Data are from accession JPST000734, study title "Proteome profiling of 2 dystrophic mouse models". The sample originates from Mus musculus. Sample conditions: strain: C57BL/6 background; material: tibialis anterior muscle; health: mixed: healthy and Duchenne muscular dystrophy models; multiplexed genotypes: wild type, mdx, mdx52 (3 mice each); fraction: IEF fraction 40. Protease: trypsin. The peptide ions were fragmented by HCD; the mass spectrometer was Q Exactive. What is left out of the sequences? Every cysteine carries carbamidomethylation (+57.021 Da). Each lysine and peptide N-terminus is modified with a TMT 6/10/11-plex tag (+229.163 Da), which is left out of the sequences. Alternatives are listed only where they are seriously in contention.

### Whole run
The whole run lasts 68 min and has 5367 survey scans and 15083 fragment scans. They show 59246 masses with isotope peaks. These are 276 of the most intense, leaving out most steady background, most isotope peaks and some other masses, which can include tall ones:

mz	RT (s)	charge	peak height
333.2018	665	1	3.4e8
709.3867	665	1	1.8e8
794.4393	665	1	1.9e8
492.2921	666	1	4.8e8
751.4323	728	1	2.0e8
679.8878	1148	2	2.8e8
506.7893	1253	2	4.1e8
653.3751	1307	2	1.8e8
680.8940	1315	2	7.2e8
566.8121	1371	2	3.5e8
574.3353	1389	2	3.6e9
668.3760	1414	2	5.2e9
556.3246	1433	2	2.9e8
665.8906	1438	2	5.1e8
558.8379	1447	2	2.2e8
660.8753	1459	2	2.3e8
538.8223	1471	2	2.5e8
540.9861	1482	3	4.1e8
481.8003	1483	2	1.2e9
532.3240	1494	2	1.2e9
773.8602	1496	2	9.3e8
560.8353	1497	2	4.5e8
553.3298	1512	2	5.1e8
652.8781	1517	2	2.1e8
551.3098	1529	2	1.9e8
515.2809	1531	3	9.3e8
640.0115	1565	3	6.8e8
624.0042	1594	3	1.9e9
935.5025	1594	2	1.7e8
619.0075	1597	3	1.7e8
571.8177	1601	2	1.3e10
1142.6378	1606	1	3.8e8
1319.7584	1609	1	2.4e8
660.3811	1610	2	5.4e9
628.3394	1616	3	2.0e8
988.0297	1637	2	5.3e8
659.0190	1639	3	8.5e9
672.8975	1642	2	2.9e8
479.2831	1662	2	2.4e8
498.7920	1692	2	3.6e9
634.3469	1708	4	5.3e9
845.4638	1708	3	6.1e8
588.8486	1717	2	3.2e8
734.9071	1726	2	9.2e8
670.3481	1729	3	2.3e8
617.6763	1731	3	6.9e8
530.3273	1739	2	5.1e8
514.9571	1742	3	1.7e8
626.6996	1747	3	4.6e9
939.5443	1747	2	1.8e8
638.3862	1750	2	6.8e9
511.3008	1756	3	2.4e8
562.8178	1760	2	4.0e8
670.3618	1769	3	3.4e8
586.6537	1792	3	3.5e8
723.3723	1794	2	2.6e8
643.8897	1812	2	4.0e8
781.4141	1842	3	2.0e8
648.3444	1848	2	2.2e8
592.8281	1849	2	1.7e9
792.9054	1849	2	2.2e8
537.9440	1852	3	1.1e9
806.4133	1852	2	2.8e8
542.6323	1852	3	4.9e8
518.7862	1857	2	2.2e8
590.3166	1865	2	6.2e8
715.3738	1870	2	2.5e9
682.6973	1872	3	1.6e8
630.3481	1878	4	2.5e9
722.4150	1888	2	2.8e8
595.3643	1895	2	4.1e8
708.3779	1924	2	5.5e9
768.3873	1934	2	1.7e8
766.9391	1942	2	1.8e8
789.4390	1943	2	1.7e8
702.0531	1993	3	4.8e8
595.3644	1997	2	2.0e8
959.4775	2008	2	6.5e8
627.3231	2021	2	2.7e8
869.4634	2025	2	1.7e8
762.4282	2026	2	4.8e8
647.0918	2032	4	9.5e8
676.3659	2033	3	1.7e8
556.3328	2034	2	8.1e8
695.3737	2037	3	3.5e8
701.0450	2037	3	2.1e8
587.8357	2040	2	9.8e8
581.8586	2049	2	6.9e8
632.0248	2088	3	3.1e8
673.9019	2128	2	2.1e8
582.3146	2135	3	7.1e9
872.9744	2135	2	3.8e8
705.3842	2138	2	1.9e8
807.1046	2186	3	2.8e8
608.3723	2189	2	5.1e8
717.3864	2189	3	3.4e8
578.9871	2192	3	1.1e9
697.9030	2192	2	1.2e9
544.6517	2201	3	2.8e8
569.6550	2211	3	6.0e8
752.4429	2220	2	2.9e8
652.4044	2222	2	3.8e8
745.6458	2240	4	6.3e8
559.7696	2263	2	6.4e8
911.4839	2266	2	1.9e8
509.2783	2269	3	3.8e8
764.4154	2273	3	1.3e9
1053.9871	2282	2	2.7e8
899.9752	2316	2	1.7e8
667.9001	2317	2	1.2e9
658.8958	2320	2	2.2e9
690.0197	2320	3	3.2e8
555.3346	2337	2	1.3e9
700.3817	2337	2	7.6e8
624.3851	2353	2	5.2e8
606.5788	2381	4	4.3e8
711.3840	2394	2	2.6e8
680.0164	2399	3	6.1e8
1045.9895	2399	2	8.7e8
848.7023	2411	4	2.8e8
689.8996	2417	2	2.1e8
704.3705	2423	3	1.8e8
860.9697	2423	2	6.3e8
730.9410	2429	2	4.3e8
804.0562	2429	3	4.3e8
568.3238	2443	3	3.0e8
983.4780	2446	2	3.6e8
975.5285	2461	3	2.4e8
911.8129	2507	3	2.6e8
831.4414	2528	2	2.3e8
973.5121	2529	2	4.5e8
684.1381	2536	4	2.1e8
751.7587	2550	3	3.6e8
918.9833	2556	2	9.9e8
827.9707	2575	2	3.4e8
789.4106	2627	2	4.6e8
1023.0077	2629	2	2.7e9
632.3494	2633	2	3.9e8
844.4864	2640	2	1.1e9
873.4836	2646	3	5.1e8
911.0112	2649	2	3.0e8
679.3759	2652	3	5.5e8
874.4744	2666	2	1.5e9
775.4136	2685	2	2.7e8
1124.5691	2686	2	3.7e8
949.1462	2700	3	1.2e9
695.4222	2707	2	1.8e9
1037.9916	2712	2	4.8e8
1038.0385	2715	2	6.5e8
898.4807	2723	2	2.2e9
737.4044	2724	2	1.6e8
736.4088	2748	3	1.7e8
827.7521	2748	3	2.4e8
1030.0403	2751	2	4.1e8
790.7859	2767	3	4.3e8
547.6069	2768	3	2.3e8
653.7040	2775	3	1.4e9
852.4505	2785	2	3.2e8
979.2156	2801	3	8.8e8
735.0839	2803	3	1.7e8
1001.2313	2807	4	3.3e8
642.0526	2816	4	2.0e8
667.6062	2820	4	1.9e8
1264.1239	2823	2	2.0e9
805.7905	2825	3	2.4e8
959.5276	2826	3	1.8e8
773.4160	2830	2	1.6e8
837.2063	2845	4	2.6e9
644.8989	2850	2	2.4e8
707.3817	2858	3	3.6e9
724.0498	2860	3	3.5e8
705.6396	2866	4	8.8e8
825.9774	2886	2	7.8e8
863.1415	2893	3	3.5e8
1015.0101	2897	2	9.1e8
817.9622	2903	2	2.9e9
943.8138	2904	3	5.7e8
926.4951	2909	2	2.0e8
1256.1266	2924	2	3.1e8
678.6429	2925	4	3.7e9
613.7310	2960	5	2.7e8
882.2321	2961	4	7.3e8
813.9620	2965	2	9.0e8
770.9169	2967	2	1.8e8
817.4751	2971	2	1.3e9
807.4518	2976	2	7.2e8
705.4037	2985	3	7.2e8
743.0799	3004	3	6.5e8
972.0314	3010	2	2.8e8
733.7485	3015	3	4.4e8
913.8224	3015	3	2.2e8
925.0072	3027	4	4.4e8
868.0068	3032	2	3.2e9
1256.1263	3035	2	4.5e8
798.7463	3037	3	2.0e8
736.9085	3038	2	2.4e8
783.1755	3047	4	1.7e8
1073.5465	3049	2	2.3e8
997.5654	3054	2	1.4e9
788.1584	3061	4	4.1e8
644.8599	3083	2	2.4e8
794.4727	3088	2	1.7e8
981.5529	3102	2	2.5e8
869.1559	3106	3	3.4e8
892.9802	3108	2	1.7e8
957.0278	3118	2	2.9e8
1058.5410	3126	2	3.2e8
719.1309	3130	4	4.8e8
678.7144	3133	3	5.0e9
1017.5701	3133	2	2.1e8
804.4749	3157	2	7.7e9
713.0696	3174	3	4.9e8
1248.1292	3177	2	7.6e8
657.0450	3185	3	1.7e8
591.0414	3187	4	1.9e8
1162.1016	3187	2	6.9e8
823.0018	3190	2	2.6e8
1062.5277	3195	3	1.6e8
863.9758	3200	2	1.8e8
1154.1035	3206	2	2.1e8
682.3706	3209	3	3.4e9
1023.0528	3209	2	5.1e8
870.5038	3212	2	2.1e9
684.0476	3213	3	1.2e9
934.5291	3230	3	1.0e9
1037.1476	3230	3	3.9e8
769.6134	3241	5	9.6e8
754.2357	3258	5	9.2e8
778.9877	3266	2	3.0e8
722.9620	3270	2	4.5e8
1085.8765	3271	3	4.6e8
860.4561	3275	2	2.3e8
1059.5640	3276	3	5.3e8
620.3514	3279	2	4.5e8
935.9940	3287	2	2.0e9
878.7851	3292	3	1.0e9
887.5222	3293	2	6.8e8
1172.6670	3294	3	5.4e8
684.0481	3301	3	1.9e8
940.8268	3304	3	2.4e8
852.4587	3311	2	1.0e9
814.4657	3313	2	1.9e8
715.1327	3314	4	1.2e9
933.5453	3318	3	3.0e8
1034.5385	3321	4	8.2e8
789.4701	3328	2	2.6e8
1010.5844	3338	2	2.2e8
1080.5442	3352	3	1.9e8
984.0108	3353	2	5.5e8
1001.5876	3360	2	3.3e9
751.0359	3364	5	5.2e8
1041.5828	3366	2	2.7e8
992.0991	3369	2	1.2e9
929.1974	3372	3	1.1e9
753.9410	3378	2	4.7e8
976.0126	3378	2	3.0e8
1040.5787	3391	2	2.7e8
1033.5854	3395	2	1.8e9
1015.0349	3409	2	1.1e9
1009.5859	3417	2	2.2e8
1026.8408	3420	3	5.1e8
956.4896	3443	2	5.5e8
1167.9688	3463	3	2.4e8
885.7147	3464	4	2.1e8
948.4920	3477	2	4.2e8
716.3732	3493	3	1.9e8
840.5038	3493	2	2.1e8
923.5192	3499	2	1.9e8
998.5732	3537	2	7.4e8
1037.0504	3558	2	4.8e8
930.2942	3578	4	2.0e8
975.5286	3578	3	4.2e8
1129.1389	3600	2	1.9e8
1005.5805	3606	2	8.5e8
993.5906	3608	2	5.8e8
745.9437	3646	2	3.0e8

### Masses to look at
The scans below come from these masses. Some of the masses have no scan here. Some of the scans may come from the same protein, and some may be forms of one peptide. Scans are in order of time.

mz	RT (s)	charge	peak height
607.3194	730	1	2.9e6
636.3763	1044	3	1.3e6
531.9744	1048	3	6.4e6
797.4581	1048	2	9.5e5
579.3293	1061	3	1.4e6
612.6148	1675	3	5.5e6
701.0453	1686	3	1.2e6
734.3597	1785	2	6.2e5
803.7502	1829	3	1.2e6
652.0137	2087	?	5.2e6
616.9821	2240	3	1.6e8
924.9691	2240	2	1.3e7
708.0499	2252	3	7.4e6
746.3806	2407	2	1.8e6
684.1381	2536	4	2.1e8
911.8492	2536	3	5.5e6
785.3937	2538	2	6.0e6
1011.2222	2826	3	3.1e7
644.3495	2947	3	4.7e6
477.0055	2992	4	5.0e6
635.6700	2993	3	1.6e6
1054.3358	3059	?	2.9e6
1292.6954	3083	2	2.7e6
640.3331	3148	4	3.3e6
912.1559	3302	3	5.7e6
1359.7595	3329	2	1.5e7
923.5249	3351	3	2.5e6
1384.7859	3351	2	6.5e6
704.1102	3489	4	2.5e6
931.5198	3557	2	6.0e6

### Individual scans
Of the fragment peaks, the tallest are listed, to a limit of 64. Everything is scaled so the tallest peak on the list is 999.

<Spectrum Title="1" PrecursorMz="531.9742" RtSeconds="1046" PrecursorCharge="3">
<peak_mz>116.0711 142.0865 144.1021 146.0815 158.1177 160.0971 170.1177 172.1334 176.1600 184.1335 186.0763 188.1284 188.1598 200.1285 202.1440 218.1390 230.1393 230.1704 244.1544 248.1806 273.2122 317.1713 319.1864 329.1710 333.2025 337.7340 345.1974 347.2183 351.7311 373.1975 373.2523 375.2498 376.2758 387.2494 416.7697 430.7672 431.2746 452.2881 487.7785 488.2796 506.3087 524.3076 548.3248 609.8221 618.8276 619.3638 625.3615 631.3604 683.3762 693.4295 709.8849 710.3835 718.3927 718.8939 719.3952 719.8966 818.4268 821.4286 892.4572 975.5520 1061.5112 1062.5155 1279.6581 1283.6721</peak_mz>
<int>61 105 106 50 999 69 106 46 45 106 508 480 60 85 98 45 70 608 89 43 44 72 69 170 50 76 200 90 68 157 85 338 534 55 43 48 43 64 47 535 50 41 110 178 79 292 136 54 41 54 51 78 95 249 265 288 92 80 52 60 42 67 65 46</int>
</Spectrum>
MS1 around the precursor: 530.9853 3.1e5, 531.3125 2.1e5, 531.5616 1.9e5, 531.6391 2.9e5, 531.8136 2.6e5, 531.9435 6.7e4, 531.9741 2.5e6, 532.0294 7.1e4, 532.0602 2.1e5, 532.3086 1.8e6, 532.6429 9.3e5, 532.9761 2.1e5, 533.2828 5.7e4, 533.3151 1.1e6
Putative peptide: DKASDAGDK, 99%
Source protein: Disks large-associated protein 4 (Dlgap4, B1AZP2)
Assigned peaks: tag ion (230.1704), b1+ (345.1974), b2++ (351.7311), y1+ (376.2758), b3++ (387.2494), b4++ (430.7672), b5++ (488.2796), y3+ (548.3248), b8++ (609.8221), y4+ (619.3638), y8++ (625.3615), KASD internal (631.3604), y6+ (821.4286), y7+ (892.4572), b5+ (975.5520)

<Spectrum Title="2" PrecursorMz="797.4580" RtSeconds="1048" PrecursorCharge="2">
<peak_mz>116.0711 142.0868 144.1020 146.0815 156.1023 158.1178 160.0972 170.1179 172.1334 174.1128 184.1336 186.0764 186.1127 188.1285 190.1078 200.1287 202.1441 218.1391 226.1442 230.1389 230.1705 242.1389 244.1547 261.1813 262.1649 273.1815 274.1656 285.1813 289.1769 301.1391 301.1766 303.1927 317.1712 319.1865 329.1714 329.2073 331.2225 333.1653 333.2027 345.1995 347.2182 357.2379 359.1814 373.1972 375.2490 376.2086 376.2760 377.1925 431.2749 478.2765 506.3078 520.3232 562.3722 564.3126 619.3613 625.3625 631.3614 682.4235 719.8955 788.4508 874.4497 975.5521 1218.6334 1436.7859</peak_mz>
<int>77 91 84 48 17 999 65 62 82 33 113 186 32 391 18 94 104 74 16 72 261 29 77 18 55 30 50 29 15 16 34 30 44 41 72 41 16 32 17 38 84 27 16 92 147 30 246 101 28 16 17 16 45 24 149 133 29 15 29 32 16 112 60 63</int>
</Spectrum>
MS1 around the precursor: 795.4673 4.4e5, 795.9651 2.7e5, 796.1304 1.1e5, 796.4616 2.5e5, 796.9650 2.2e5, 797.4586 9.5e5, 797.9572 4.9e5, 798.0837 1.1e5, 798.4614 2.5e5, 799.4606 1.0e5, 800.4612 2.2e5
Same neutral mass as scan 1, in a different charge state and at about the same time. Shared peaks include scan 1's b1+, b5+, y1+, y4+ and y8++.
Putative peptide: DKASDAGDK, 90%
Source protein: Disks large-associated protein 4 (Dlgap4, B1AZP2)
Assigned peaks: tag ion (230.1705), y4-H2O++ (301.1766), b1+ (345.1995), y5-NH3++ (359.1814), y1+ (376.2760), y4+ (619.3613), y8++ (625.3625), precursor-H2O++ (788.4508), y7-H2O+ (874.4497), b5+ (975.5521), b8+ (1218.6334)

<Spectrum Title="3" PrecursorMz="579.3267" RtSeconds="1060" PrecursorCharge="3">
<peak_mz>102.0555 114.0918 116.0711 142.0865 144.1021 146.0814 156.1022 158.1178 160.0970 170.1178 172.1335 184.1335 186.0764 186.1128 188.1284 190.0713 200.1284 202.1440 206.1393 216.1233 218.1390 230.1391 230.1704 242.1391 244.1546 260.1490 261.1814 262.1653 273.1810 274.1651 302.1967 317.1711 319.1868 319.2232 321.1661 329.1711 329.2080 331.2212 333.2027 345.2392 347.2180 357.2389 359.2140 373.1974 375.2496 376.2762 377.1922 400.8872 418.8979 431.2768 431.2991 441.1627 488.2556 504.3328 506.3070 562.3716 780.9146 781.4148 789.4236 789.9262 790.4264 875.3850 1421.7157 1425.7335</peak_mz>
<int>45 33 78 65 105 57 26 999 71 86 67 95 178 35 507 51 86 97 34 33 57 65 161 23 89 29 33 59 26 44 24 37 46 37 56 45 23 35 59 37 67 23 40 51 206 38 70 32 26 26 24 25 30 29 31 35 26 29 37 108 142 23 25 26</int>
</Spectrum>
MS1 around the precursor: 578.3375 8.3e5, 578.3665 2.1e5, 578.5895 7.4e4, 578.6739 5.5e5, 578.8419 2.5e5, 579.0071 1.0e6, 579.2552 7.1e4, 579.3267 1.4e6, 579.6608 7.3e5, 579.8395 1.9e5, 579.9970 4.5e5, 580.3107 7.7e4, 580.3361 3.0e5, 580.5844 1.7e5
Putative peptide: EEEEEKQK, 90%
Source protein: Nucleolar protein 10 (Nol10, Q5RJG1) (or a close relative)
Assigned peaks: imm. E (102.0555), tag ion (230.1704), y2-NH3++ (244.1546), a1+ (331.2212), b1+ (359.2140), y1+ (376.2762), y3++ (431.2991), b2+ (488.2556), y2+ (504.3328), b5+ (875.3850)

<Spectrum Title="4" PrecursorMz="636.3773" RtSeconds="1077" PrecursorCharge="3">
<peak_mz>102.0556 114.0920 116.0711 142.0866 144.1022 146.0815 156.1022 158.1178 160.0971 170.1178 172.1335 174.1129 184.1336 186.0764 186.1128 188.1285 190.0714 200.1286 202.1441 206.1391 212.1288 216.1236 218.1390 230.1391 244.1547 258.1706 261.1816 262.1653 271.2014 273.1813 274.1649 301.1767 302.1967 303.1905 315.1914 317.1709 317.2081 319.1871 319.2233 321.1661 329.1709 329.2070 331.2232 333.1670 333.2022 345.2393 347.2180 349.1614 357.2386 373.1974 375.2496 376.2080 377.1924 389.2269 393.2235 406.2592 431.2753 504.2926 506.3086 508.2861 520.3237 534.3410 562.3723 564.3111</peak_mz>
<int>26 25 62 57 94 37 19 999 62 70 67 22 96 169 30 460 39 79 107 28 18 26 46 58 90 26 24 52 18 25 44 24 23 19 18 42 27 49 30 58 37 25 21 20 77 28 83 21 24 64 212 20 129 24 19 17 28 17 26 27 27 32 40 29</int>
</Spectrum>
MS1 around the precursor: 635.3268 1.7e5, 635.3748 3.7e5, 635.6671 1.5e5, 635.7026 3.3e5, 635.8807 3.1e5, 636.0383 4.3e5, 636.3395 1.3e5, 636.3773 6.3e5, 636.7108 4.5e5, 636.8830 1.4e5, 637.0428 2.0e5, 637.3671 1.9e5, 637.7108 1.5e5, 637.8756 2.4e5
Putative peptide: none found

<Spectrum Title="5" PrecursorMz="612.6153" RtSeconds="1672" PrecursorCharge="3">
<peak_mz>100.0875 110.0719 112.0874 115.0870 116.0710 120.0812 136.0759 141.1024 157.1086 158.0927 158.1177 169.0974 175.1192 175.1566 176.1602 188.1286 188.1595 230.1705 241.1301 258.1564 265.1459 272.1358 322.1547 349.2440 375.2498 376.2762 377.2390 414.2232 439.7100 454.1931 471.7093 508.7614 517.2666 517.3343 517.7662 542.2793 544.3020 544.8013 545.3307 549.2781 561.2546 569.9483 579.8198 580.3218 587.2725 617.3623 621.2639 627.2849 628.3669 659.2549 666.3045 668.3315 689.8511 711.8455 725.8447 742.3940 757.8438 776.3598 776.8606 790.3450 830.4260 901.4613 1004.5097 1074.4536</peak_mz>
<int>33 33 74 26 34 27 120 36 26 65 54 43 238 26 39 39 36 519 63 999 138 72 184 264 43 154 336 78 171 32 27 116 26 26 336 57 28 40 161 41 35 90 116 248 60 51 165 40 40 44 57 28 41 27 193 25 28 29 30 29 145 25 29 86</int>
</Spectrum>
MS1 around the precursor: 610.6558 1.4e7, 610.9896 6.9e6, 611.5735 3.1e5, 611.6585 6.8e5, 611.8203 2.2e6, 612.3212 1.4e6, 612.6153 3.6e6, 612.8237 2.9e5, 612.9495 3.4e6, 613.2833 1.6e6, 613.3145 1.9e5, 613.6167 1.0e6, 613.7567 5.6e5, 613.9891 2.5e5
Putative peptide: FPAM[Oxidation]SDAYDRDM[Oxidation]R, 90%
Source protein: Purine nucleoside phosphorylase (Pnp, P23492)
Assigned peaks: imm. R-NH3 (112.0874), imm. F (120.0812), imm. Y (136.0759), y1-H2O+ (157.1086), y1-NH3+ (158.0927), y1+ (175.1192), tag ion (230.1705), y2-CH4SO+ (258.1564), y2+ (322.1547), a1+ (349.2440), b1+ (377.2390), y7-CH4SO++ (439.7100), y7++ (471.7093), a3+ (517.3343), b3+ (545.3307), b4-CH4SO+ (628.3669), b11++ (757.8438), b6-CH4SO+ (830.4260), b7-CH4SO+ (901.4613)

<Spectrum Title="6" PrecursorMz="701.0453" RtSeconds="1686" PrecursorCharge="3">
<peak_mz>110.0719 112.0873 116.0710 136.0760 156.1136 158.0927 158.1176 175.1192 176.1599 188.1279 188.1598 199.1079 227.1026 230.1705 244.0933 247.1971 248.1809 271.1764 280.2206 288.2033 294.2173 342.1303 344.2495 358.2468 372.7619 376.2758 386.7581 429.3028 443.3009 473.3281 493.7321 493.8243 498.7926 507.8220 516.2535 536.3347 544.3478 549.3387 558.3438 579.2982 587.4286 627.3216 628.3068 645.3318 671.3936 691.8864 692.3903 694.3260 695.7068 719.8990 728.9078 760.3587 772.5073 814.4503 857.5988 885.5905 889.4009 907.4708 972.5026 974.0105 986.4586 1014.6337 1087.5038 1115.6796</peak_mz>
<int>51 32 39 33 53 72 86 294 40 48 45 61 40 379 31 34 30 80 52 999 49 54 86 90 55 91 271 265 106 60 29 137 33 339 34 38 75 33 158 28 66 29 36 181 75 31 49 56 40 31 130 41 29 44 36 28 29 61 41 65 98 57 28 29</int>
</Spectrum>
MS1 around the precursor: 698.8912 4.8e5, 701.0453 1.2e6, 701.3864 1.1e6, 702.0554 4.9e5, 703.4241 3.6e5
Putative peptide: KQGIETPEDQNDLR, 90%
Source protein: Splicing factor 1 (Sf1, Q64213)
Assigned peaks: imm. R-NH3 (112.0873), y1-NH3+ (158.0927), y1+ (175.1192), TP internal (199.1079), PE internal (227.1026), tag ion (230.1705), DQ internal (244.0933), y2-NH3+ (271.1764), y2+ (288.2033), b1++ (294.2173), PED internal (342.1303), b2++ (358.2468), b3++ (386.7581), b4++ (443.3009), y8++ (493.7321), b5++ (507.8220), b6-H2O++ (549.3387), b6++ (558.3438), b1+ (587.4286), y5-H2O+ (627.3216), y5-NH3+ (628.3068), y5+ (645.3318), b8++ (671.3936), b9-H2O++ (719.8990), b9++ (728.9078), y6+ (760.3587), b3+ (772.5073), a4+ (857.5988), b4+ (885.5905), y7+ (889.4009), b12++ (907.4708), y8+ (986.4586), b5+ (1014.6337), y9+ (1087.5038), b6+ (1115.6796)

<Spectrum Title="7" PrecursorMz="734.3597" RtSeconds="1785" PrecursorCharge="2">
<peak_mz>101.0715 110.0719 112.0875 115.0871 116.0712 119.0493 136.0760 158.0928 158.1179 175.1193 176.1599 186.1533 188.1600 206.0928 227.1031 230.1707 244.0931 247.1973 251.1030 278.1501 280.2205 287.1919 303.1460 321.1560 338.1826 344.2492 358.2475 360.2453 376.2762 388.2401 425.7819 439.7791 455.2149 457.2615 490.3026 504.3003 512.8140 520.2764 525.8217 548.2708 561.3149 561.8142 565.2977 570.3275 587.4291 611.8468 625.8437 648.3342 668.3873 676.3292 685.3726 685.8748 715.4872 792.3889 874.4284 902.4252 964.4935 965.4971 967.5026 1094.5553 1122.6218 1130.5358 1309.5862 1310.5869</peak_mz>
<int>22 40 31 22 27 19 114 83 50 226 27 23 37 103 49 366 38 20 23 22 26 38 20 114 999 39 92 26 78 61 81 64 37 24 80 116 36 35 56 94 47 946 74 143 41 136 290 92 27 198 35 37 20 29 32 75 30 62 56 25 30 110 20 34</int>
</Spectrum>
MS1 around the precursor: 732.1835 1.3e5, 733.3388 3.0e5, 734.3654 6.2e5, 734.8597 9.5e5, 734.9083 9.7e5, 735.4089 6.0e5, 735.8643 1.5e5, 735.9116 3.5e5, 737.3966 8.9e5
Putative peptide: GTCQPELDYR, 99%
Source protein: Transforming, acidic coiled-coil containing protein 2 (Tacc2, A0A140LJ29)
Assigned peaks: imm. Q (101.0715), imm. R-NH3 (112.0875), imm. Y (136.0760), y1-NH3+ (158.0928), y1+ (175.1193), tag ion (230.1707), b1+ (287.1919), y2-NH3+ (321.1560), y2+ (338.1826), a2+ (360.2453), b2+ (388.2401), PELD internal (455.2149), a3+ (520.2764), b3+ (548.2708), a4+ (648.3342), b4+ (676.3292), y6+ (792.3889), a6+ (874.4284), b6+ (902.4252), b8+ (1130.5358)

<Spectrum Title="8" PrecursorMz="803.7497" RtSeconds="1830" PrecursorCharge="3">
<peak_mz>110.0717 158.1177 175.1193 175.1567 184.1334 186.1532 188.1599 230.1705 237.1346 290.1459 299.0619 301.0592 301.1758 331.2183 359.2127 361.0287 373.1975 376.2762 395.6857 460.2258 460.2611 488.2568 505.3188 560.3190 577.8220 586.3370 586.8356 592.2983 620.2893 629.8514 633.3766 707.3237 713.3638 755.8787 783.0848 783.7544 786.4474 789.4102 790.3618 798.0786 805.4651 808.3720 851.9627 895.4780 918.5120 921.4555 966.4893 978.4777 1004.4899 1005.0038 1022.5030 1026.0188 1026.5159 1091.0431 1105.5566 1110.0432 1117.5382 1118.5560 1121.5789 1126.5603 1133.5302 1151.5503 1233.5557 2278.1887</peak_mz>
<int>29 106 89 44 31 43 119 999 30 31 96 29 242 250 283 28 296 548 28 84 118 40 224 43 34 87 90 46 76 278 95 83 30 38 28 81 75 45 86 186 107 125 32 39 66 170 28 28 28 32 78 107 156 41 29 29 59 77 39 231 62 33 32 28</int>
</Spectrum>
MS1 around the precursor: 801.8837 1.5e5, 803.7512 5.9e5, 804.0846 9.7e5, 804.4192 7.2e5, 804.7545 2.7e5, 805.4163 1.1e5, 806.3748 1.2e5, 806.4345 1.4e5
Putative peptide: ETCSTLTESPRN[Deamidated]GLQEK, 95%
Source protein: Enhancer of mRNA-decapping protein 4 (Edc4, G5E896)
Assigned peaks: tag ion (230.1705), a1+ (331.2183), b1+ (359.2127), y1+ (376.2762), b2+ (460.2611), y2+ (505.3188), y8-NH3++ (577.8220), y8++ (586.3370), y8++ isotope (586.8356), a3+ (592.2983), b3+ (620.2893), y9++ (629.8514), y3+ (633.3766), b4+ (707.3237), b5-H2O+ (790.3618), precursor-NH3+++ (798.0786), b5+ (808.3720), y13++ (851.9627), y14++ (895.4780), y6+ (918.5120), b6+ (921.4555), y15-H2O++ (966.4893), b7-H2O+ (1004.4899), b7+ (1022.5030), y16++ (1026.0188), y16++ isotope (1026.5159), b8-H2O+ (1133.5302), b8+ (1151.5503)

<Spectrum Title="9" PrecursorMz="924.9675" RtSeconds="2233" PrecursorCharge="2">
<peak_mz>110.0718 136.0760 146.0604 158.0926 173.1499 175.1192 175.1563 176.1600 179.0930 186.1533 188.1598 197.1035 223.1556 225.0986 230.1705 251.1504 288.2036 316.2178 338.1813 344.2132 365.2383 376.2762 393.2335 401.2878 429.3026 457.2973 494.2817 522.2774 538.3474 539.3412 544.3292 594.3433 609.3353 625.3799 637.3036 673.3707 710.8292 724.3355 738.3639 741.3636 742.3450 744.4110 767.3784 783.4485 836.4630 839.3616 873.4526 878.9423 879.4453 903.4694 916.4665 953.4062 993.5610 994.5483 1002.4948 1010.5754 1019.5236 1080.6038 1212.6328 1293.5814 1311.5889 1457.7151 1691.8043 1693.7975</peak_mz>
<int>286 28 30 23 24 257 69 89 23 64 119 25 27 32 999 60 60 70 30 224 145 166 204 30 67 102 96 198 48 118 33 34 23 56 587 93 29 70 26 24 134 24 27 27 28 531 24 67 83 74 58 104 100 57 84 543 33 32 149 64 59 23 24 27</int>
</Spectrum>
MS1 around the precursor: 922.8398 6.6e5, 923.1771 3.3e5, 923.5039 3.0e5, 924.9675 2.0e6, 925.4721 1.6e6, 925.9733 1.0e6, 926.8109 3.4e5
Putative peptide: YEDSN[Deamidated]NLGTSHLLR, 99%
Source protein: Cytochrome b-c1 complex subunit 2, mitochondrial (Uqcrc2, Q9DB77)
Assigned peaks: imm. H (110.0718), imm. Y (136.0760), y1-NH3+ (158.0926), y1+ (175.1192), SH-CO internal (197.1035), HL-CO internal (223.1556), SH internal (225.0986), tag ion (230.1705), HL internal (251.1504), y2+ (288.2036), SHL internal (338.1813), a1+ (365.2383), b1+ (393.2335), y3+ (401.2878), a2+ (494.2817), b2+ (522.2774), y4+ (538.3474), y5+ (625.3799), b3+ (637.3036), b4+ (724.3355), y7+ (783.4485), b5+ (839.3616), b6+ (953.4062), y9+ (1010.5754), y11+ (1212.6328), b10-H2O+ (1293.5814), b10+ (1311.5889)

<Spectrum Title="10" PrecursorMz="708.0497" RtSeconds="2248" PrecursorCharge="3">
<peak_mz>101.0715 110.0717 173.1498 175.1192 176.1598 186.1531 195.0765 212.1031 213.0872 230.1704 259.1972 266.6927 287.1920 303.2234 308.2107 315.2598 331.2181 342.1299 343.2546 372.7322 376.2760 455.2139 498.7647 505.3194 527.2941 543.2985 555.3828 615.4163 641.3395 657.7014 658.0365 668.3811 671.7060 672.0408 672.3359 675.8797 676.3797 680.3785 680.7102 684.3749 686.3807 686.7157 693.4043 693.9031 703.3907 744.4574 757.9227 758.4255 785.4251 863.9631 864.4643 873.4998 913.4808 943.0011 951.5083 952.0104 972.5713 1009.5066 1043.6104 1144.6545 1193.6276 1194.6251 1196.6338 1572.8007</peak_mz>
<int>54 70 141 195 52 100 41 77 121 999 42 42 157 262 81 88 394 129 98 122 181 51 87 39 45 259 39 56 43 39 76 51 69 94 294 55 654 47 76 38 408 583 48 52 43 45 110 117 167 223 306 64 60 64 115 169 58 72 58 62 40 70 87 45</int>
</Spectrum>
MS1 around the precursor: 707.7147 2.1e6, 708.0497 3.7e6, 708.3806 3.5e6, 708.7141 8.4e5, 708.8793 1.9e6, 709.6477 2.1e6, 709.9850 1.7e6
Putative peptide: TPDELQTAVEEM[Oxidation]KR picked at isotope +1, 99%
Source protein: Dystrophin (Dmd, P11531)
Assigned peaks: imm. Q (101.0715), y1+ (175.1192), tag ion (230.1704), y2++ (266.6927), a1+ (303.2234), b1+ (331.2181), b3+ (543.2985), y3-CH4SO+ (615.4163), b4+ (672.3359), precursor-CH4SO+++ (686.3807), precursor-CH4SO+++ isotope (686.7157), y4-CH4SO+ (744.4574), b5+ (785.4251), y5-CH4SO+ (873.4998), b6+ (913.4808), y6-CH4SO+ (972.5713), y7-CH4SO+ (1043.6104), y8-CH4SO+ (1144.6545)

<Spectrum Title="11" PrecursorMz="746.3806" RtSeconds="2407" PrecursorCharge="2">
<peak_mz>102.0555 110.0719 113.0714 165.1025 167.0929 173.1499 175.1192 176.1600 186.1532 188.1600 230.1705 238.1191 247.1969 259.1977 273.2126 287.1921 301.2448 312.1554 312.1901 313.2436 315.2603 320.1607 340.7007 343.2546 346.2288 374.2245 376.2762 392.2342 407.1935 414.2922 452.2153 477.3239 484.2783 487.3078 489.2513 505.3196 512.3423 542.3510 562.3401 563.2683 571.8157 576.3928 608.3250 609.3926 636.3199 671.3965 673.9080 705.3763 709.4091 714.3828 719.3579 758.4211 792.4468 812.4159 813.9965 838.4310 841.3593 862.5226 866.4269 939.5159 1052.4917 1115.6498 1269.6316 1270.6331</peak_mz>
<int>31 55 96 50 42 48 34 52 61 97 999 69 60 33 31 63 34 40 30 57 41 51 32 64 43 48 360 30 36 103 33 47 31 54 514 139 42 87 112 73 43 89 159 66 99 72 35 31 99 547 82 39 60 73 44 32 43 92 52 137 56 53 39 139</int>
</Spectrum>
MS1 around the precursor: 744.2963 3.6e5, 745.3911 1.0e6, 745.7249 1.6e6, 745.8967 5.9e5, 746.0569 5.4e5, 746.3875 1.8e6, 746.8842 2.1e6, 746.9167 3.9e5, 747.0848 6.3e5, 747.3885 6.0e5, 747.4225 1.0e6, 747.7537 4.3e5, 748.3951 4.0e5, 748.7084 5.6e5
Putative peptide: GSDFM[Oxidation]FGEK, 99%
Source protein: RRP12-like protein (Rrp12, Q6P5B0)
Assigned peaks: imm. E (102.0555), tag ion (230.1705), a1+ (259.1977), b1+ (287.1921), a2+ (346.2288), b2+ (374.2245), y1+ (376.2762), y2-H2O+ (487.3078), b3+ (489.2513), y2+ (505.3196), y3+ (562.3401), a4+ (608.3250), b4+ (636.3199), y4+ (709.4091), precursor-CH4SO++ (714.3828), b5-CH4SO+ (719.3579), y5-CH4SO+ (792.4468), y5-H2O+ (838.4310), b6-CH4SO+ (866.4269), y6-CH4SO+ (939.5159), b8-CH4SO+ (1052.4917)

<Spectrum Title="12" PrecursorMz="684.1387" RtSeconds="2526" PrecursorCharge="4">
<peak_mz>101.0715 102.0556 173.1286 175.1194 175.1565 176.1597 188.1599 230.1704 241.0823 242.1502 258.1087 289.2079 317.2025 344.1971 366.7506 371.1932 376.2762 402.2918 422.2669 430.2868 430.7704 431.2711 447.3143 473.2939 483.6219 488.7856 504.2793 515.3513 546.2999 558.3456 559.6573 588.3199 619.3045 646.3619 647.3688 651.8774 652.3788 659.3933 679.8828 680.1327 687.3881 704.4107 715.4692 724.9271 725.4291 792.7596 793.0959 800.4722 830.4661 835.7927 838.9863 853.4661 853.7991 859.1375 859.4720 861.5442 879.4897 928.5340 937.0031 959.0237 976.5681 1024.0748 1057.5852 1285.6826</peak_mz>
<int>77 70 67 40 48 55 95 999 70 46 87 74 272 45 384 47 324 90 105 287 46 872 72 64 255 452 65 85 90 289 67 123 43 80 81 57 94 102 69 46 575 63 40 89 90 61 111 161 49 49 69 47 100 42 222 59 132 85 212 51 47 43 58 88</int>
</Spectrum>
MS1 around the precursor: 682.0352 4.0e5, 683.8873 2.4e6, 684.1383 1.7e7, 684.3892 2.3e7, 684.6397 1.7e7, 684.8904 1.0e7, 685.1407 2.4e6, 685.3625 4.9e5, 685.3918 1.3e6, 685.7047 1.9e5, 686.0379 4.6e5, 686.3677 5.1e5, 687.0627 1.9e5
Putative peptide: SIQEIQELDKDDESLRK, 99%
Source protein: Rho GDP-dissociation inhibitor 1 (Arhgdia, Q99PT1)
Assigned peaks: imm. Q (101.0715), imm. E (102.0556), tag ion (230.1704), IQ internal (242.1502), QE internal (258.1087), a1+ (289.2079), b1+ (317.2025), y4++ (366.7506), IQE internal (371.1932), y1+ (376.2762), a2+ (402.2918), y5-H2O++ (422.2669), b2+ (430.2868), y5++ (431.2711), DK internal (473.2939), y8+++ (483.6219), y6++ (488.7856), y2-NH3+ (515.3513), y7++ (546.2999), b3+ (558.3456), y10+++ (559.6573), DKD internal (588.3199), a4+ (659.3933), precursor-NH3++++ (679.8828), precursor-NH3++++ isotope (680.1327), b4+ (687.3881), y4-NH3+ (715.4692), y8++ (724.9271), y8++ isotope (725.4291), b5+ (800.4722), y10-NH3++ (830.4661), y10++ (838.9863), y5+ (861.5442), b11++ (879.4897), b6+ (928.5340), b12++ (937.0031), y12-NH3++ (959.0237), y6+ (976.5681), y13++ (1024.0748), b9+ (1285.6826)

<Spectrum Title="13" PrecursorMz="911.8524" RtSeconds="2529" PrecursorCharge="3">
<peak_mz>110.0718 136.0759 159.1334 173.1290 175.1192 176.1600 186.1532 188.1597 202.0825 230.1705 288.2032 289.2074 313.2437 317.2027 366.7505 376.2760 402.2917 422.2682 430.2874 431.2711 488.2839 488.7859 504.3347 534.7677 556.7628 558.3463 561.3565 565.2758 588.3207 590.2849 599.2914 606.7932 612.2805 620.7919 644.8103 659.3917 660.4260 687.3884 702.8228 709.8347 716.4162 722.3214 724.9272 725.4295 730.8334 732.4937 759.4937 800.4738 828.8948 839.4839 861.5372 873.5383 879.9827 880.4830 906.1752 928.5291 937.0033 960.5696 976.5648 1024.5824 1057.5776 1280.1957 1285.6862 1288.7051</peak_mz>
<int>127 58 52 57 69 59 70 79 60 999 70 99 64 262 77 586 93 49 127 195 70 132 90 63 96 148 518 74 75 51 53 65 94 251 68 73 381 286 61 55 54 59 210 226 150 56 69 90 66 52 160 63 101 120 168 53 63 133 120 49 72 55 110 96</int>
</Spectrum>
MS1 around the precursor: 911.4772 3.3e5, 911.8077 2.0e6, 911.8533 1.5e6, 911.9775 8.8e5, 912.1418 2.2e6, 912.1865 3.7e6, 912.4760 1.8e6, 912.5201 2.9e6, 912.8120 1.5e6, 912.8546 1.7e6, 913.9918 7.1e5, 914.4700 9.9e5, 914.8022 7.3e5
The same neutral mass as scan 12, in a different charge state and at about the same time. The peaks in common include that scan's b12++, y1+, y4++, y5+, y5++, y6+, y6++ and y8++.
Putative peptide: SIQEIQELDKDDESLRK, 99%
Source protein: Rho GDP-dissociation inhibitor 1 (Arhgdia, Q99PT1)
Assigned peaks: tag ion (230.1705), a1+ (289.2074), b1+ (317.2027), y4++ (366.7505), y1+ (376.2760), a2+ (402.2917), y5-H2O++ (422.2682), b2+ (430.2874), y5++ (431.2711), y6++ (488.7859), b3+ (558.3463), DKD internal (588.3207), a4+ (659.3917), b4+ (687.3884), y8-NH3++ (716.4162), y8++ (724.9272), y8++ isotope (725.4295), y4+ (732.4937), b5+ (800.4738), y5+ (861.5372), precursor-NH3+++ (906.1752), b6+ (928.5291), b12++ (937.0033), y6+ (976.5648), b7+ (1057.5776), b9+ (1285.6862)

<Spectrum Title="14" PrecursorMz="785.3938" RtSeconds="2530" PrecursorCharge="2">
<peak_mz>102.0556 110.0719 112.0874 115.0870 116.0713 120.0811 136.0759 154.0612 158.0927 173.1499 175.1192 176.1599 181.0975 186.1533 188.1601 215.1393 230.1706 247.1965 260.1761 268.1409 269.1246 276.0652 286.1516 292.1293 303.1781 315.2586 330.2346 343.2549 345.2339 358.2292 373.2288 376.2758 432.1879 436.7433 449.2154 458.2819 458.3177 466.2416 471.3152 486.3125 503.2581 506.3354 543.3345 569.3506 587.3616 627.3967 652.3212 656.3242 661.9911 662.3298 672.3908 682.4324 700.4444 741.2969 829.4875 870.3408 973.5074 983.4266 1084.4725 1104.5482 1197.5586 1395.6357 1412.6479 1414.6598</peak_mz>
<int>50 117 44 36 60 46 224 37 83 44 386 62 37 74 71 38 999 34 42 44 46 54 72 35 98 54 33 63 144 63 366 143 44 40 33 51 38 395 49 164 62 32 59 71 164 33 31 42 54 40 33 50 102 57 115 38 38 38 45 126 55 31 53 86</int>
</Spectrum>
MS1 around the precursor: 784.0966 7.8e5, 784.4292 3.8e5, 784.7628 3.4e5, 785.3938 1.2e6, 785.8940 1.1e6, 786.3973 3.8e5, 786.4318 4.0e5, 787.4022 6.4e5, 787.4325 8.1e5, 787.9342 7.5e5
Putative peptide: E[Methyl]LTLECDYQR, 90%
Source protein: Atypical kinase COQ8A, mitochondrial (Coq8a, Q60936)
Assigned peaks: imm. E (102.0556), imm. R-NH3 (112.0874), imm. Y (136.0759), y1-NH3+ (158.0927), y1+ (175.1192), LT internal (215.1393), tag ion (230.1706), CD internal (276.0652), y2-NH3+ (286.1516), YQ internal (292.1293), y2+ (303.1781), a1+ (345.2339), b1+ (373.2288), y3-NH3+ (449.2154), a2+ (458.3177), y3+ (466.2416), b2+ (486.3125), b3-H2O+ (569.3506), b3+ (587.3616), b4-H2O+ (682.4324), b4+ (700.4444), y5+ (741.2969), b5+ (829.4875), y6+ (870.3408), y7+ (983.4266), y8+ (1084.4725), b7+ (1104.5482), y9+ (1197.5586)

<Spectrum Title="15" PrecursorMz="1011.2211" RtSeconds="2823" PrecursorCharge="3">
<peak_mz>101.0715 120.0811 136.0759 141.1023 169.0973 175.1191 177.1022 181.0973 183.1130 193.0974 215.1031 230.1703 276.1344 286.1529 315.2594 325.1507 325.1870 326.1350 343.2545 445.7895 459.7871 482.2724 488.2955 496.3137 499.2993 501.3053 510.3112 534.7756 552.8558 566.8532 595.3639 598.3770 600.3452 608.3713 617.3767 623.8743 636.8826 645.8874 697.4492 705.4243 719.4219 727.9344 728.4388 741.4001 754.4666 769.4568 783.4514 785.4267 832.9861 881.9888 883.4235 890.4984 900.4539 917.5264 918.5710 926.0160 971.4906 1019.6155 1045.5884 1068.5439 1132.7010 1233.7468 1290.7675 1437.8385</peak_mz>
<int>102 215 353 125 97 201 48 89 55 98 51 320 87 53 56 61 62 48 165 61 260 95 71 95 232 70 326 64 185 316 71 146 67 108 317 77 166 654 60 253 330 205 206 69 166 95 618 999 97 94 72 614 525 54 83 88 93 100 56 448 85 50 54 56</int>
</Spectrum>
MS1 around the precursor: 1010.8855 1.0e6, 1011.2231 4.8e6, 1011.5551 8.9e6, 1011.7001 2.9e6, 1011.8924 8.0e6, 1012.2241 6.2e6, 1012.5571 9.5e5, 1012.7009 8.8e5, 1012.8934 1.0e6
Putative peptide: TKTETITGFQVDAIPAN[Deamidated]GQTPVQR, 98%
Source protein: Fibronectin (Fn1, P11276)
Assigned peaks: imm. Q (101.0715), imm. F (120.0811), PA-CO internal (141.1023), PA internal (169.0973), y1+ (175.1191), VD internal (215.1031), tag ion (230.1703), FQ internal (276.1344), y2-NH3+ (286.1529), PVQ internal (325.1870), b4++ (459.7871), y4-NH3+ (482.2724), y4+ (499.2993), b5-H2O++ (501.3053), b5++ (510.3112), y10++ (534.7756), b6++ (566.8532), y5+ (600.3452), b7-H2O++ (608.3713), b7++ (617.3767), b8-H2O++ (636.8826), b8++ (645.8874), b9++ (719.4219), b10++ (783.4514), y7+ (785.4267), b11++ (832.9861), b12-NH3++ (881.9888), y8-NH3+ (883.4235), b12++ (890.4984), y8+ (900.4539), b4+ (918.5710), b13++ (926.0160), y9+ (971.4906), b5+ (1019.6155), y10+ (1068.5439), b6+ (1132.7010), b7+ (1233.7468), b8+ (1290.7675), b9+ (1437.8385)

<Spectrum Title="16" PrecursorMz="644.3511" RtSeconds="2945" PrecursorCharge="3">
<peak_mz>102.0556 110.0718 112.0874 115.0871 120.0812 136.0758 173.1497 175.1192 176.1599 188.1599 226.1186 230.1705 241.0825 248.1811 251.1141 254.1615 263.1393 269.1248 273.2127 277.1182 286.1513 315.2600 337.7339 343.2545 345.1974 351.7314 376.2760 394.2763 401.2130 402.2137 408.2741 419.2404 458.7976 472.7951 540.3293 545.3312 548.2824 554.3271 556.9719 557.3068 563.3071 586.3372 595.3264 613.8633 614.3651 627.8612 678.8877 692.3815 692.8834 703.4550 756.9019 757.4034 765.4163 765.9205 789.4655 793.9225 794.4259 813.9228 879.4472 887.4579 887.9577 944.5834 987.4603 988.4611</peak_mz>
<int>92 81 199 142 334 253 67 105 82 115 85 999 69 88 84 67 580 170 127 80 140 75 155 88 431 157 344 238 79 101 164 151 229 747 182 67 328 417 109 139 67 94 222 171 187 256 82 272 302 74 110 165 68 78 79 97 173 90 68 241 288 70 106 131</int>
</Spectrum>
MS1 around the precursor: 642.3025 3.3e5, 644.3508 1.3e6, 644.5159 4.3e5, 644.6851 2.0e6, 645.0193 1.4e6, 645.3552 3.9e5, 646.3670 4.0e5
Putative peptide: DKLEYFEERPF, 99%
Source protein: Atypical kinase COQ8A, mitochondrial (Coq8a, Q60936)
Assigned peaks: imm. E (102.0556), imm. R-NH3 (112.0874), imm. F (120.0812), imm. Y (136.0758), tag ion (230.1705), y2+ (263.1393), b1+ (345.1974), b2++ (351.7314), y3-NH3+ (402.2137), b3++ (408.2741), y3+ (419.2404), b4++ (472.7951), y4+ (548.2824), b5++ (554.3271), b6++ (627.8612), b7++ (692.3815), b7++ isotope (692.8834), b8++ (756.9019), b8++ isotope (757.4034), y10++ (793.9225), y10++ isotope (794.4259), b4+ (944.5834), y7+ (987.4603), y7+ isotope (988.4611)

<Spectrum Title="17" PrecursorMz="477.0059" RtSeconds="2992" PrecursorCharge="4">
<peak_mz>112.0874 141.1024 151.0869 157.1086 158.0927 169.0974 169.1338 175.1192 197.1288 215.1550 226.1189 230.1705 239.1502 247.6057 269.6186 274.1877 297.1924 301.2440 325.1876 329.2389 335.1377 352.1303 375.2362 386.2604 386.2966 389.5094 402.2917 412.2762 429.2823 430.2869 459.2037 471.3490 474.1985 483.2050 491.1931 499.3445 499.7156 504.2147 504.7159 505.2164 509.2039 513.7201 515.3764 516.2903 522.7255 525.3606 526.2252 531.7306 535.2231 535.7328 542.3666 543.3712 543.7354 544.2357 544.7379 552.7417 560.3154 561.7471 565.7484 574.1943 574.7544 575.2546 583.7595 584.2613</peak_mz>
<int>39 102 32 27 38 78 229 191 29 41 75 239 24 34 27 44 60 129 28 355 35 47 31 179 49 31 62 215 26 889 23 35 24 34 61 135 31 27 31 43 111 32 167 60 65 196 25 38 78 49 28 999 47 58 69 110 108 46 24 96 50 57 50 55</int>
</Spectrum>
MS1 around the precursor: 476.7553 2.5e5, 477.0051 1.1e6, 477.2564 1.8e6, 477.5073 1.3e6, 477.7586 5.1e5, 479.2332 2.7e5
Putative peptide: VTIPVPAGVEDGQTVR with a calcium ion in place of two protons (+37.947 Da) (unlocalised), 90%
Source protein: DnaJ homolog subfamily A member 3, mitochondrial (Dnaja3, Q99M87)
Assigned peaks: imm. R-NH3 (112.0874), PA-CO internal (141.1024), y1-H2O+ (157.1086), y1-NH3+ (158.0927), PA internal (169.0974), PV-CO internal (169.1338), y1+ (175.1192), PV internal (197.1288), PAG internal (226.1189), tag ion (230.1705), y2+ (274.1877), a1+ (301.2440), VPAG internal (325.1876), b1+ (329.2389), y3+ (375.2362), a2+ (402.2917), b2-H2O+ (412.2762), b2+ (430.2869), y9++ (499.7156), a3+ (515.3764), b3-H2O+ (525.3606), y10-H2O++ (526.2252), b3+ (543.3712), y5+ (560.3154), y11-H2O++ (574.7544), y11-H2O++ isotope (575.2546), y11++ (583.7595), y11++ isotope (584.2613)

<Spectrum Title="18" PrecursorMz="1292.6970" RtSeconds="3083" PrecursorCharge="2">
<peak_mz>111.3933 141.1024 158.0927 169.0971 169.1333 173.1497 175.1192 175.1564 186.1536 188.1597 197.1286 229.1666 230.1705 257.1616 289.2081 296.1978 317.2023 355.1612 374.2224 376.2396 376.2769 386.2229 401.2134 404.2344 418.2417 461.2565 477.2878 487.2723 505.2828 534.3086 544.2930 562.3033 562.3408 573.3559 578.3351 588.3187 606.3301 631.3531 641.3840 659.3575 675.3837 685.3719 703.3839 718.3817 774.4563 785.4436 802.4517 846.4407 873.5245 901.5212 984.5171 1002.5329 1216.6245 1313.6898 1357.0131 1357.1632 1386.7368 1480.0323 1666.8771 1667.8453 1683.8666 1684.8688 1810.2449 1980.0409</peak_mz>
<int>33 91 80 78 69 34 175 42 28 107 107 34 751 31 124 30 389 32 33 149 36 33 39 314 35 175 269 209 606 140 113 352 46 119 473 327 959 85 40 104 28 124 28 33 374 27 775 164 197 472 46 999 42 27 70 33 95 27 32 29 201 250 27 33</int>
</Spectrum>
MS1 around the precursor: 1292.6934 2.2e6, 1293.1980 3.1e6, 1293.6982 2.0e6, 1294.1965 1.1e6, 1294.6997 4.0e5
Putative peptide: SSTTPVVPAEGLVN[Deamidated]GVGASGGVSGVR, 99%
Source protein: EH domain binding protein 1-like 1 (Ehbp1l1, E9QP49)
Assigned peaks: PA-CO internal (141.1024), y1-NH3+ (158.0927), PA internal (169.0971), PV-CO internal (169.1333), y1+ (175.1192), PV internal (197.1286), tag ion (230.1705), y2-NH3+ (257.1616), a1+ (289.2081), PVV internal (296.1978), b1+ (317.2023), PAEG internal (355.1612), a2+ (376.2396), b2-H2O+ (386.2229), y4-NH3+ (401.2134), b2+ (404.2344), y4+ (418.2417), a3+ (477.2878), b3-H2O+ (487.2723), b3+ (505.2828), a4+ (578.3351), b4-H2O+ (588.3187), b4+ (606.3301), y7+ (631.3531), a5+ (675.3837), b5-H2O+ (685.3719), b5+ (703.3839), y8+ (718.3817), a6+ (774.4563), b6+ (802.4517), y10+ (846.4407), a7+ (873.5245), b7+ (901.5212), y12-H2O+ (984.5171), y12+ (1002.5329), y14+ (1216.6245), y16+ (1386.7368), y19+ (1683.8666), y19+ isotope (1684.8688)

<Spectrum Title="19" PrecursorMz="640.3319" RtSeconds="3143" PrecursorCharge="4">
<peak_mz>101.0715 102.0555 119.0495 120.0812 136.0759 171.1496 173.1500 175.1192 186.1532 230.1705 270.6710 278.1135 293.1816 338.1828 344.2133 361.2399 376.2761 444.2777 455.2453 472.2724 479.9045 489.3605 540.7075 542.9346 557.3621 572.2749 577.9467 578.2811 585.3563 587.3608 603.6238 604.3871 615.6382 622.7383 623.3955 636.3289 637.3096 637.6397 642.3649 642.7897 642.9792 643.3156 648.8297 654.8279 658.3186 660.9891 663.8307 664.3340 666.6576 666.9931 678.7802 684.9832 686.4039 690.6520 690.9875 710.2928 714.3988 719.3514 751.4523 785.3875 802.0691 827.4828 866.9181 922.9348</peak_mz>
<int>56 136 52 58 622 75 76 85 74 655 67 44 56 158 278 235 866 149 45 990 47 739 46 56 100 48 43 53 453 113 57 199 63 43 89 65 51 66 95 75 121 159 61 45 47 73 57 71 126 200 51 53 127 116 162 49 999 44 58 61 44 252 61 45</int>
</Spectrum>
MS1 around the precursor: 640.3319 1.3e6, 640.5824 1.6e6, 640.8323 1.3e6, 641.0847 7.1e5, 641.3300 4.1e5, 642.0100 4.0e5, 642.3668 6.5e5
Putative peptide: no peptide assigned

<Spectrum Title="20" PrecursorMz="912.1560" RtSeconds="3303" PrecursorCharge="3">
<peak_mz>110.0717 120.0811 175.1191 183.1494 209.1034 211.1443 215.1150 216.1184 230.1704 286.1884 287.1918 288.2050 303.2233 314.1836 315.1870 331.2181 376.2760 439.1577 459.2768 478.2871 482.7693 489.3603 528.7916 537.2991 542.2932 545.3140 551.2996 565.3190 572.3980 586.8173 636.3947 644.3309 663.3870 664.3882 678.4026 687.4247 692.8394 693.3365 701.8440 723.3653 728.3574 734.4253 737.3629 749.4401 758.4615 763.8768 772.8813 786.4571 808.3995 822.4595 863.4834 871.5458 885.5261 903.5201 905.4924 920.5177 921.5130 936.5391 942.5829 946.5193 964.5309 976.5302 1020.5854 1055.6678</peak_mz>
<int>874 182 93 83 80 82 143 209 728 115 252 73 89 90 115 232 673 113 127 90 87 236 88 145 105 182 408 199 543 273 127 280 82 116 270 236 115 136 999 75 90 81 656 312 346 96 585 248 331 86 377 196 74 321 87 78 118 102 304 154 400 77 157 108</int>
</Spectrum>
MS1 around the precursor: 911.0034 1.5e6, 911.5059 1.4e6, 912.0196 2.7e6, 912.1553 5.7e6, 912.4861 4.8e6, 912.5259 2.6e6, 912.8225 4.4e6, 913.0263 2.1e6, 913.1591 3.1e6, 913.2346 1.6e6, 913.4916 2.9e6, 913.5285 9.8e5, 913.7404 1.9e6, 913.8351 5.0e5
Putative peptide: TFSLANTHADDAAAIAIADM[Oxidation]LK, 99%
Source protein: Leiomodin-2 (Lmod2, Q3UHZ5)
Assigned peaks: imm. H (110.0717), imm. F (120.0811), HA internal (209.1034), tag ion (230.1704), a1+ (303.2233), b1+ (331.2181), y1+ (376.2760), HADD internal (439.1577), b2+ (478.2871), y2+ (489.3603), b8-H2O++ (542.2932), b8++ (551.2996), b3+ (565.3190), y3-CH4SO+ (572.3980), b9++ (586.8173), y3+ (636.3947), b10++ (644.3309), b4+ (678.4026), y4-CH4SO+ (687.4247), b11-H2O++ (692.8394), b11-NH3++ (693.3365), b11++ (701.8440), b12-H2O++ (728.3574), b12++ (737.3629), b5+ (749.4401), y5-CH4SO+ (758.4615), b13-H2O++ (763.8768), b13++ (772.8813), b14++ (808.3995), y5+ (822.4595), b6+ (863.4834), y6-CH4SO+ (871.5458), a7+ (936.5391), y7-CH4SO+ (942.5829), b7-H2O+ (946.5193), b7+ (964.5309), y8-CH4SO+ (1055.6678)
Looks chimeric with: TVDNFVALATGEK, charge 2, m/z 912.02; its peaks: b3+ (545.3140), y4+ (663.3870), y5+ (734.4253), b6+ (905.4924), b7+ (976.5302)

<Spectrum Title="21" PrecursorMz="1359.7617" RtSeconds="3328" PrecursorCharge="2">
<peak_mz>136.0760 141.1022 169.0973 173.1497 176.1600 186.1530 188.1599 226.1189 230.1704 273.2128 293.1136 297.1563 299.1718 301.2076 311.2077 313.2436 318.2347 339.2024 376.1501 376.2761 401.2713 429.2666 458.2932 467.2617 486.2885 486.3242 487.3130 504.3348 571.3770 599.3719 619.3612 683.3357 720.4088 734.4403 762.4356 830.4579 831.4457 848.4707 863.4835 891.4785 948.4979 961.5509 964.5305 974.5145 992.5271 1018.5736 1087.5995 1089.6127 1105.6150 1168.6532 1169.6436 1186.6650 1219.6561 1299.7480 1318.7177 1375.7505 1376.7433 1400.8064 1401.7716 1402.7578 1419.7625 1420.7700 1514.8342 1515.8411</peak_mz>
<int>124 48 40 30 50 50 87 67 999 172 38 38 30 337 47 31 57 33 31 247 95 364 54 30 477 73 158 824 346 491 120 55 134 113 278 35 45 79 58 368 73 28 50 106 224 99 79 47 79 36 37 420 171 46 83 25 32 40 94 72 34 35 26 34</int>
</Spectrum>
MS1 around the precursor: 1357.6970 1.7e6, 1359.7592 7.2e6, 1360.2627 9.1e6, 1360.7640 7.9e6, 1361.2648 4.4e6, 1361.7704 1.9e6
Putative peptide: AQGLYETINVTIPAGIQTDQK, 99%
Source protein: DnaJ homolog subfamily A member 3, mitochondrial (Dnaja3, Q99M87)
Assigned peaks: imm. Y (136.0760), PA-CO internal (141.1022), PA internal (169.0973), PAG internal (226.1189), tag ion (230.1704), a1+ (273.2128), YE internal (293.1136), QGL internal (299.1718), b1+ (301.2076), IPAG internal (339.2024), y1+ (376.2761), a2+ (401.2713), b2+ (429.2666), a3+ (458.2932), PAGIQ internal (467.2617), b3+ (486.2885), y2-H2O+ (486.3242), y2-NH3+ (487.3130), y2+ (504.3348), a4+ (571.3770), b4+ (599.3719), y3+ (619.3612), y4+ (720.4088), a5+ (734.4403), b5+ (762.4356), y5-H2O+ (830.4579), y5-NH3+ (831.4457), y5+ (848.4707), a6+ (863.4835), b6+ (891.4785), y6+ (961.5509), a7+ (964.5305), b7-H2O+ (974.5145), b7+ (992.5271), y7+ (1018.5736), b8-H2O+ (1087.5995), y8+ (1089.6127), b8+ (1105.6150), y9-H2O+ (1168.6532), y9-NH3+ (1169.6436), y9+ (1186.6650), b9+ (1219.6561), y10+ (1299.7480), b10+ (1318.7177), y11+ (1400.8064), b11-H2O+ (1401.7716), b11+ (1419.7625), b11+ isotope (1420.7700), b12-H2O+ (1514.8342), b12-H2O+ isotope (1515.8411)

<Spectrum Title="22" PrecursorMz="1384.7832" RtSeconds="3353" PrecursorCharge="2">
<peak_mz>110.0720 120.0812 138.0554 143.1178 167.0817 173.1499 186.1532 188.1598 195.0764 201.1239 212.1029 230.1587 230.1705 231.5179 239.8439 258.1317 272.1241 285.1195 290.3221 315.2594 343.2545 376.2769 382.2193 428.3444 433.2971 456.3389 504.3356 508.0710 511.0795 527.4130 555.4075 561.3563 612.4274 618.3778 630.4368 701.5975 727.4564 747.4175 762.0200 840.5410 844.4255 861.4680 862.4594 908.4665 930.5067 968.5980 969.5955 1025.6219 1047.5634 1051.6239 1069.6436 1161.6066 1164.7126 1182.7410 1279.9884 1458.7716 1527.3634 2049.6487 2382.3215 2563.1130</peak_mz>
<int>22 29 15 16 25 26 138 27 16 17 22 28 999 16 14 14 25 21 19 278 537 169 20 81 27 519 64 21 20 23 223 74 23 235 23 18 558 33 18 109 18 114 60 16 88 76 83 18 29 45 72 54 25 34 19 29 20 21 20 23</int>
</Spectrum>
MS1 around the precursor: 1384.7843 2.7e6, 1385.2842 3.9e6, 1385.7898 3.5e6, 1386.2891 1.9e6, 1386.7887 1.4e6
Putative peptide: LLVGDIQTIQPSLNSVNEGGQK, 99%
Source protein: Dystrophin (Dmd, P11531)
Assigned peaks: SL internal (201.1239), tag ion (230.1705), VGD internal (272.1241), a1+ (315.2594), b1+ (343.2545), y1+ (376.2769), a2+ (428.3444), b2+ (456.3389), y2+ (504.3356), a3+ (527.4130), b3+ (555.4075), y3+ (561.3563), b4+ (612.4274), y4+ (618.3778), b5+ (727.4564), y5+ (747.4175), b6+ (840.5410), y6+ (861.4680), b7+ (968.5980), b7+ isotope (969.5955), y8+ (1047.5634), b8+ (1069.6436), y9+ (1161.6066), b9-H2O+ (1164.7126), b9+ (1182.7410), y12+ (1458.7716)

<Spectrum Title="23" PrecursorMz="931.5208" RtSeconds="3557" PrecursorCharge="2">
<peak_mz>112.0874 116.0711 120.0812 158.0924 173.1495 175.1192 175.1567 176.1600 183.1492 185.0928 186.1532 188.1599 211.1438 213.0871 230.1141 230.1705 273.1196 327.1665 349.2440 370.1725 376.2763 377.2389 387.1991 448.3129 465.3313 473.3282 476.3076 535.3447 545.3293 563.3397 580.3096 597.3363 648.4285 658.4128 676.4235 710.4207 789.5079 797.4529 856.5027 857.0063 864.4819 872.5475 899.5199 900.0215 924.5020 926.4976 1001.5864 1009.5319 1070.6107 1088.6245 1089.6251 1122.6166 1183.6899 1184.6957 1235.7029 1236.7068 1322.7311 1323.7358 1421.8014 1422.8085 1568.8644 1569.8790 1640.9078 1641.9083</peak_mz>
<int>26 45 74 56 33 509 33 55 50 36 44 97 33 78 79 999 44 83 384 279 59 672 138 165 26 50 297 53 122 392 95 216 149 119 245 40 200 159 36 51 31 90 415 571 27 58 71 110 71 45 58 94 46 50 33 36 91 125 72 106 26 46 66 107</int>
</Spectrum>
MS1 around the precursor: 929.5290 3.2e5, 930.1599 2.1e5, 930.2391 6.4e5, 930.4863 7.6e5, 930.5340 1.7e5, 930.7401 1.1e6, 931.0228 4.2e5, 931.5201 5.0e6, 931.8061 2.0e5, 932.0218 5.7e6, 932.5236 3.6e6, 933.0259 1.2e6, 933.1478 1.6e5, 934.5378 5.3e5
Putative peptide: FVSILM[Oxidation]ESIPLPDR, 99%
Source protein: Purine nucleoside phosphorylase (Pnp, P23492)
Assigned peaks: imm. R-NH3 (112.0874), imm. F (120.0812), y1-NH3+ (158.0924), y1+ (175.1192), IP-CO internal (183.1492), PD-CO internal (185.0928), IP internal (211.1438), PD internal (213.0871), tag ion (230.1705), y2-NH3+ (273.1196), a1+ (349.2440), y3-NH3+ (370.1725), b1+ (377.2389), y3+ (387.1991), a2+ (448.3129), b2+ (476.3076), a3+ (535.3447), b3-H2O+ (545.3293), b3+ (563.3397), y5-NH3+ (580.3096), y5+ (597.3363), a4+ (648.4285), b4-H2O+ (658.4128), b4+ (676.4235), y6+ (710.4207), b5+ (789.5079), y7+ (797.4529), b6-CH4SO+ (872.5475), precursor-CH4SO++ (899.5199), precursor-CH4SO++ isotope (900.0215), y8+ (926.4976), b7-CH4SO+ (1001.5864), y9-CH4SO+ (1009.5319), b8-CH4SO+ (1088.6245), b8-CH4SO+ isotope (1089.6251), y10-CH4SO+ (1122.6166), y11-CH4SO+ (1235.7029), y11-CH4SO+ isotope (1236.7068), y12-CH4SO+ (1322.7311), y12-CH4SO+ isotope (1323.7358), y13-CH4SO+ (1421.8014), y13-CH4SO+ isotope (1422.8085)

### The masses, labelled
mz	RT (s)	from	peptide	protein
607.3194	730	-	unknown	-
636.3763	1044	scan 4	unknown	-
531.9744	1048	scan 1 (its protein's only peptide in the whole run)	DKASDAGDK	Dlgap4 (rests on one peptide)
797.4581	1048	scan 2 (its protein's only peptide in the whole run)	DKASDAGDK	Dlgap4 (rests on one peptide)
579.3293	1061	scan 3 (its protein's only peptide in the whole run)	EEEEEKQK	Nol10 (or a close relative) (rests on one peptide)
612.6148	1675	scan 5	FPAM[Oxidation]SDAYDRDM[Oxidation]R	Pnp
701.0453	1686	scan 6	KQGIETPEDQNDLR	Sf1
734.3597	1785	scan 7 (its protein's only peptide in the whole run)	GTCQPELDYR	Tacc2 (rests on one peptide)
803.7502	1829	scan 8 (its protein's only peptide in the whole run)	ETCSTLTESPRN[Deamidated]GLQEK	Edc4 (rests on one peptide)
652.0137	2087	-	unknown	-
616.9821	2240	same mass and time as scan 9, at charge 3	YEDSN[Deamidated]NLGTSHLLR	Uqcrc2
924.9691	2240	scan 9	YEDSN[Deamidated]NLGTSHLLR	Uqcrc2
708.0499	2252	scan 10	TPDELQTAVEEM[Oxidation]KR picked at isotope +1	Dmd
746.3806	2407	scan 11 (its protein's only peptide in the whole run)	GSDFM[Oxidation]FGEK	Rrp12 (rests on one peptide)
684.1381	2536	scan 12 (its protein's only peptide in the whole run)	SIQEIQELDKDDESLRK	Arhgdia (rests on one peptide)
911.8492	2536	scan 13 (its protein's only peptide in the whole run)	SIQEIQELDKDDESLRK	Arhgdia (rests on one peptide)
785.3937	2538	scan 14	E[Methyl]LTLECDYQR	Coq8a
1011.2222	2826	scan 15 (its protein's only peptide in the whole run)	TKTETITGFQVDAIPAN[Deamidated]GQTPVQR	Fn1 (rests on one peptide)
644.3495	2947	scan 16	DKLEYFEERPF	Coq8a
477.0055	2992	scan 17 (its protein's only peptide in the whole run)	VTIPVPAGVEDGQTVR plus a calcium ion in place of two protons (+37.947 Da), site not determined	Dnaja3 (rests on one peptide)
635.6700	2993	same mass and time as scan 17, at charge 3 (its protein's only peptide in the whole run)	VTIPVPAGVEDGQTVR + a calcium ion in place of two protons (+37.947 Da) (site open)	Dnaja3 (rests on one peptide)
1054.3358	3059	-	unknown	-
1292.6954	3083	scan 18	SSTTPVVPAEGLVN[Deamidated]GVGASGGVSGVR	Ehbp1l1
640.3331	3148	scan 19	unknown	-
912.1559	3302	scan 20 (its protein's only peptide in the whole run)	TFSLANTHADDAAAIAIADM[Oxidation]LK	Lmod2 (rests on one peptide)
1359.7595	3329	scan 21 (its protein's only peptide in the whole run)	AQGLYETINVTIPAGIQTDQK	Dnaja3 (rests on one peptide)
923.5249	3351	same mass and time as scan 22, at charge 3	LLVGDIQTIQPSLNSVNEGGQK	Dmd
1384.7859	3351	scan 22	LLVGDIQTIQPSLNSVNEGGQK	Dmd
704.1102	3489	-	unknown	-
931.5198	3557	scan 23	FVSILM[Oxidation]ESIPLPDR	Pnp

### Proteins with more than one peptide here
- Scans 5 and 23: 2 peptides of Purine nucleoside phosphorylase (Pnp, P23492). These scans cover residues 159-171 and 274-287 of its 289 residues.
- Scans 10 and 22: 2 peptides of Dystrophin (Dmd, P11531). These scans cover residues 1095-1116 and 1191-1204 of its 3678 residues.
- Scans 14 and 16: 2 peptides of Atypical kinase COQ8A, mitochondrial (Coq8a, Q60936). These scans cover residues 323-333 and 398-407 of its 645 residues.
- Scans 17 and 21: 2 peptides of DnaJ homolog subfamily A member 3, mitochondrial (Dnaja3, Q99M87). These scans cover residues 304-319 and 365-385 of its 480 residues.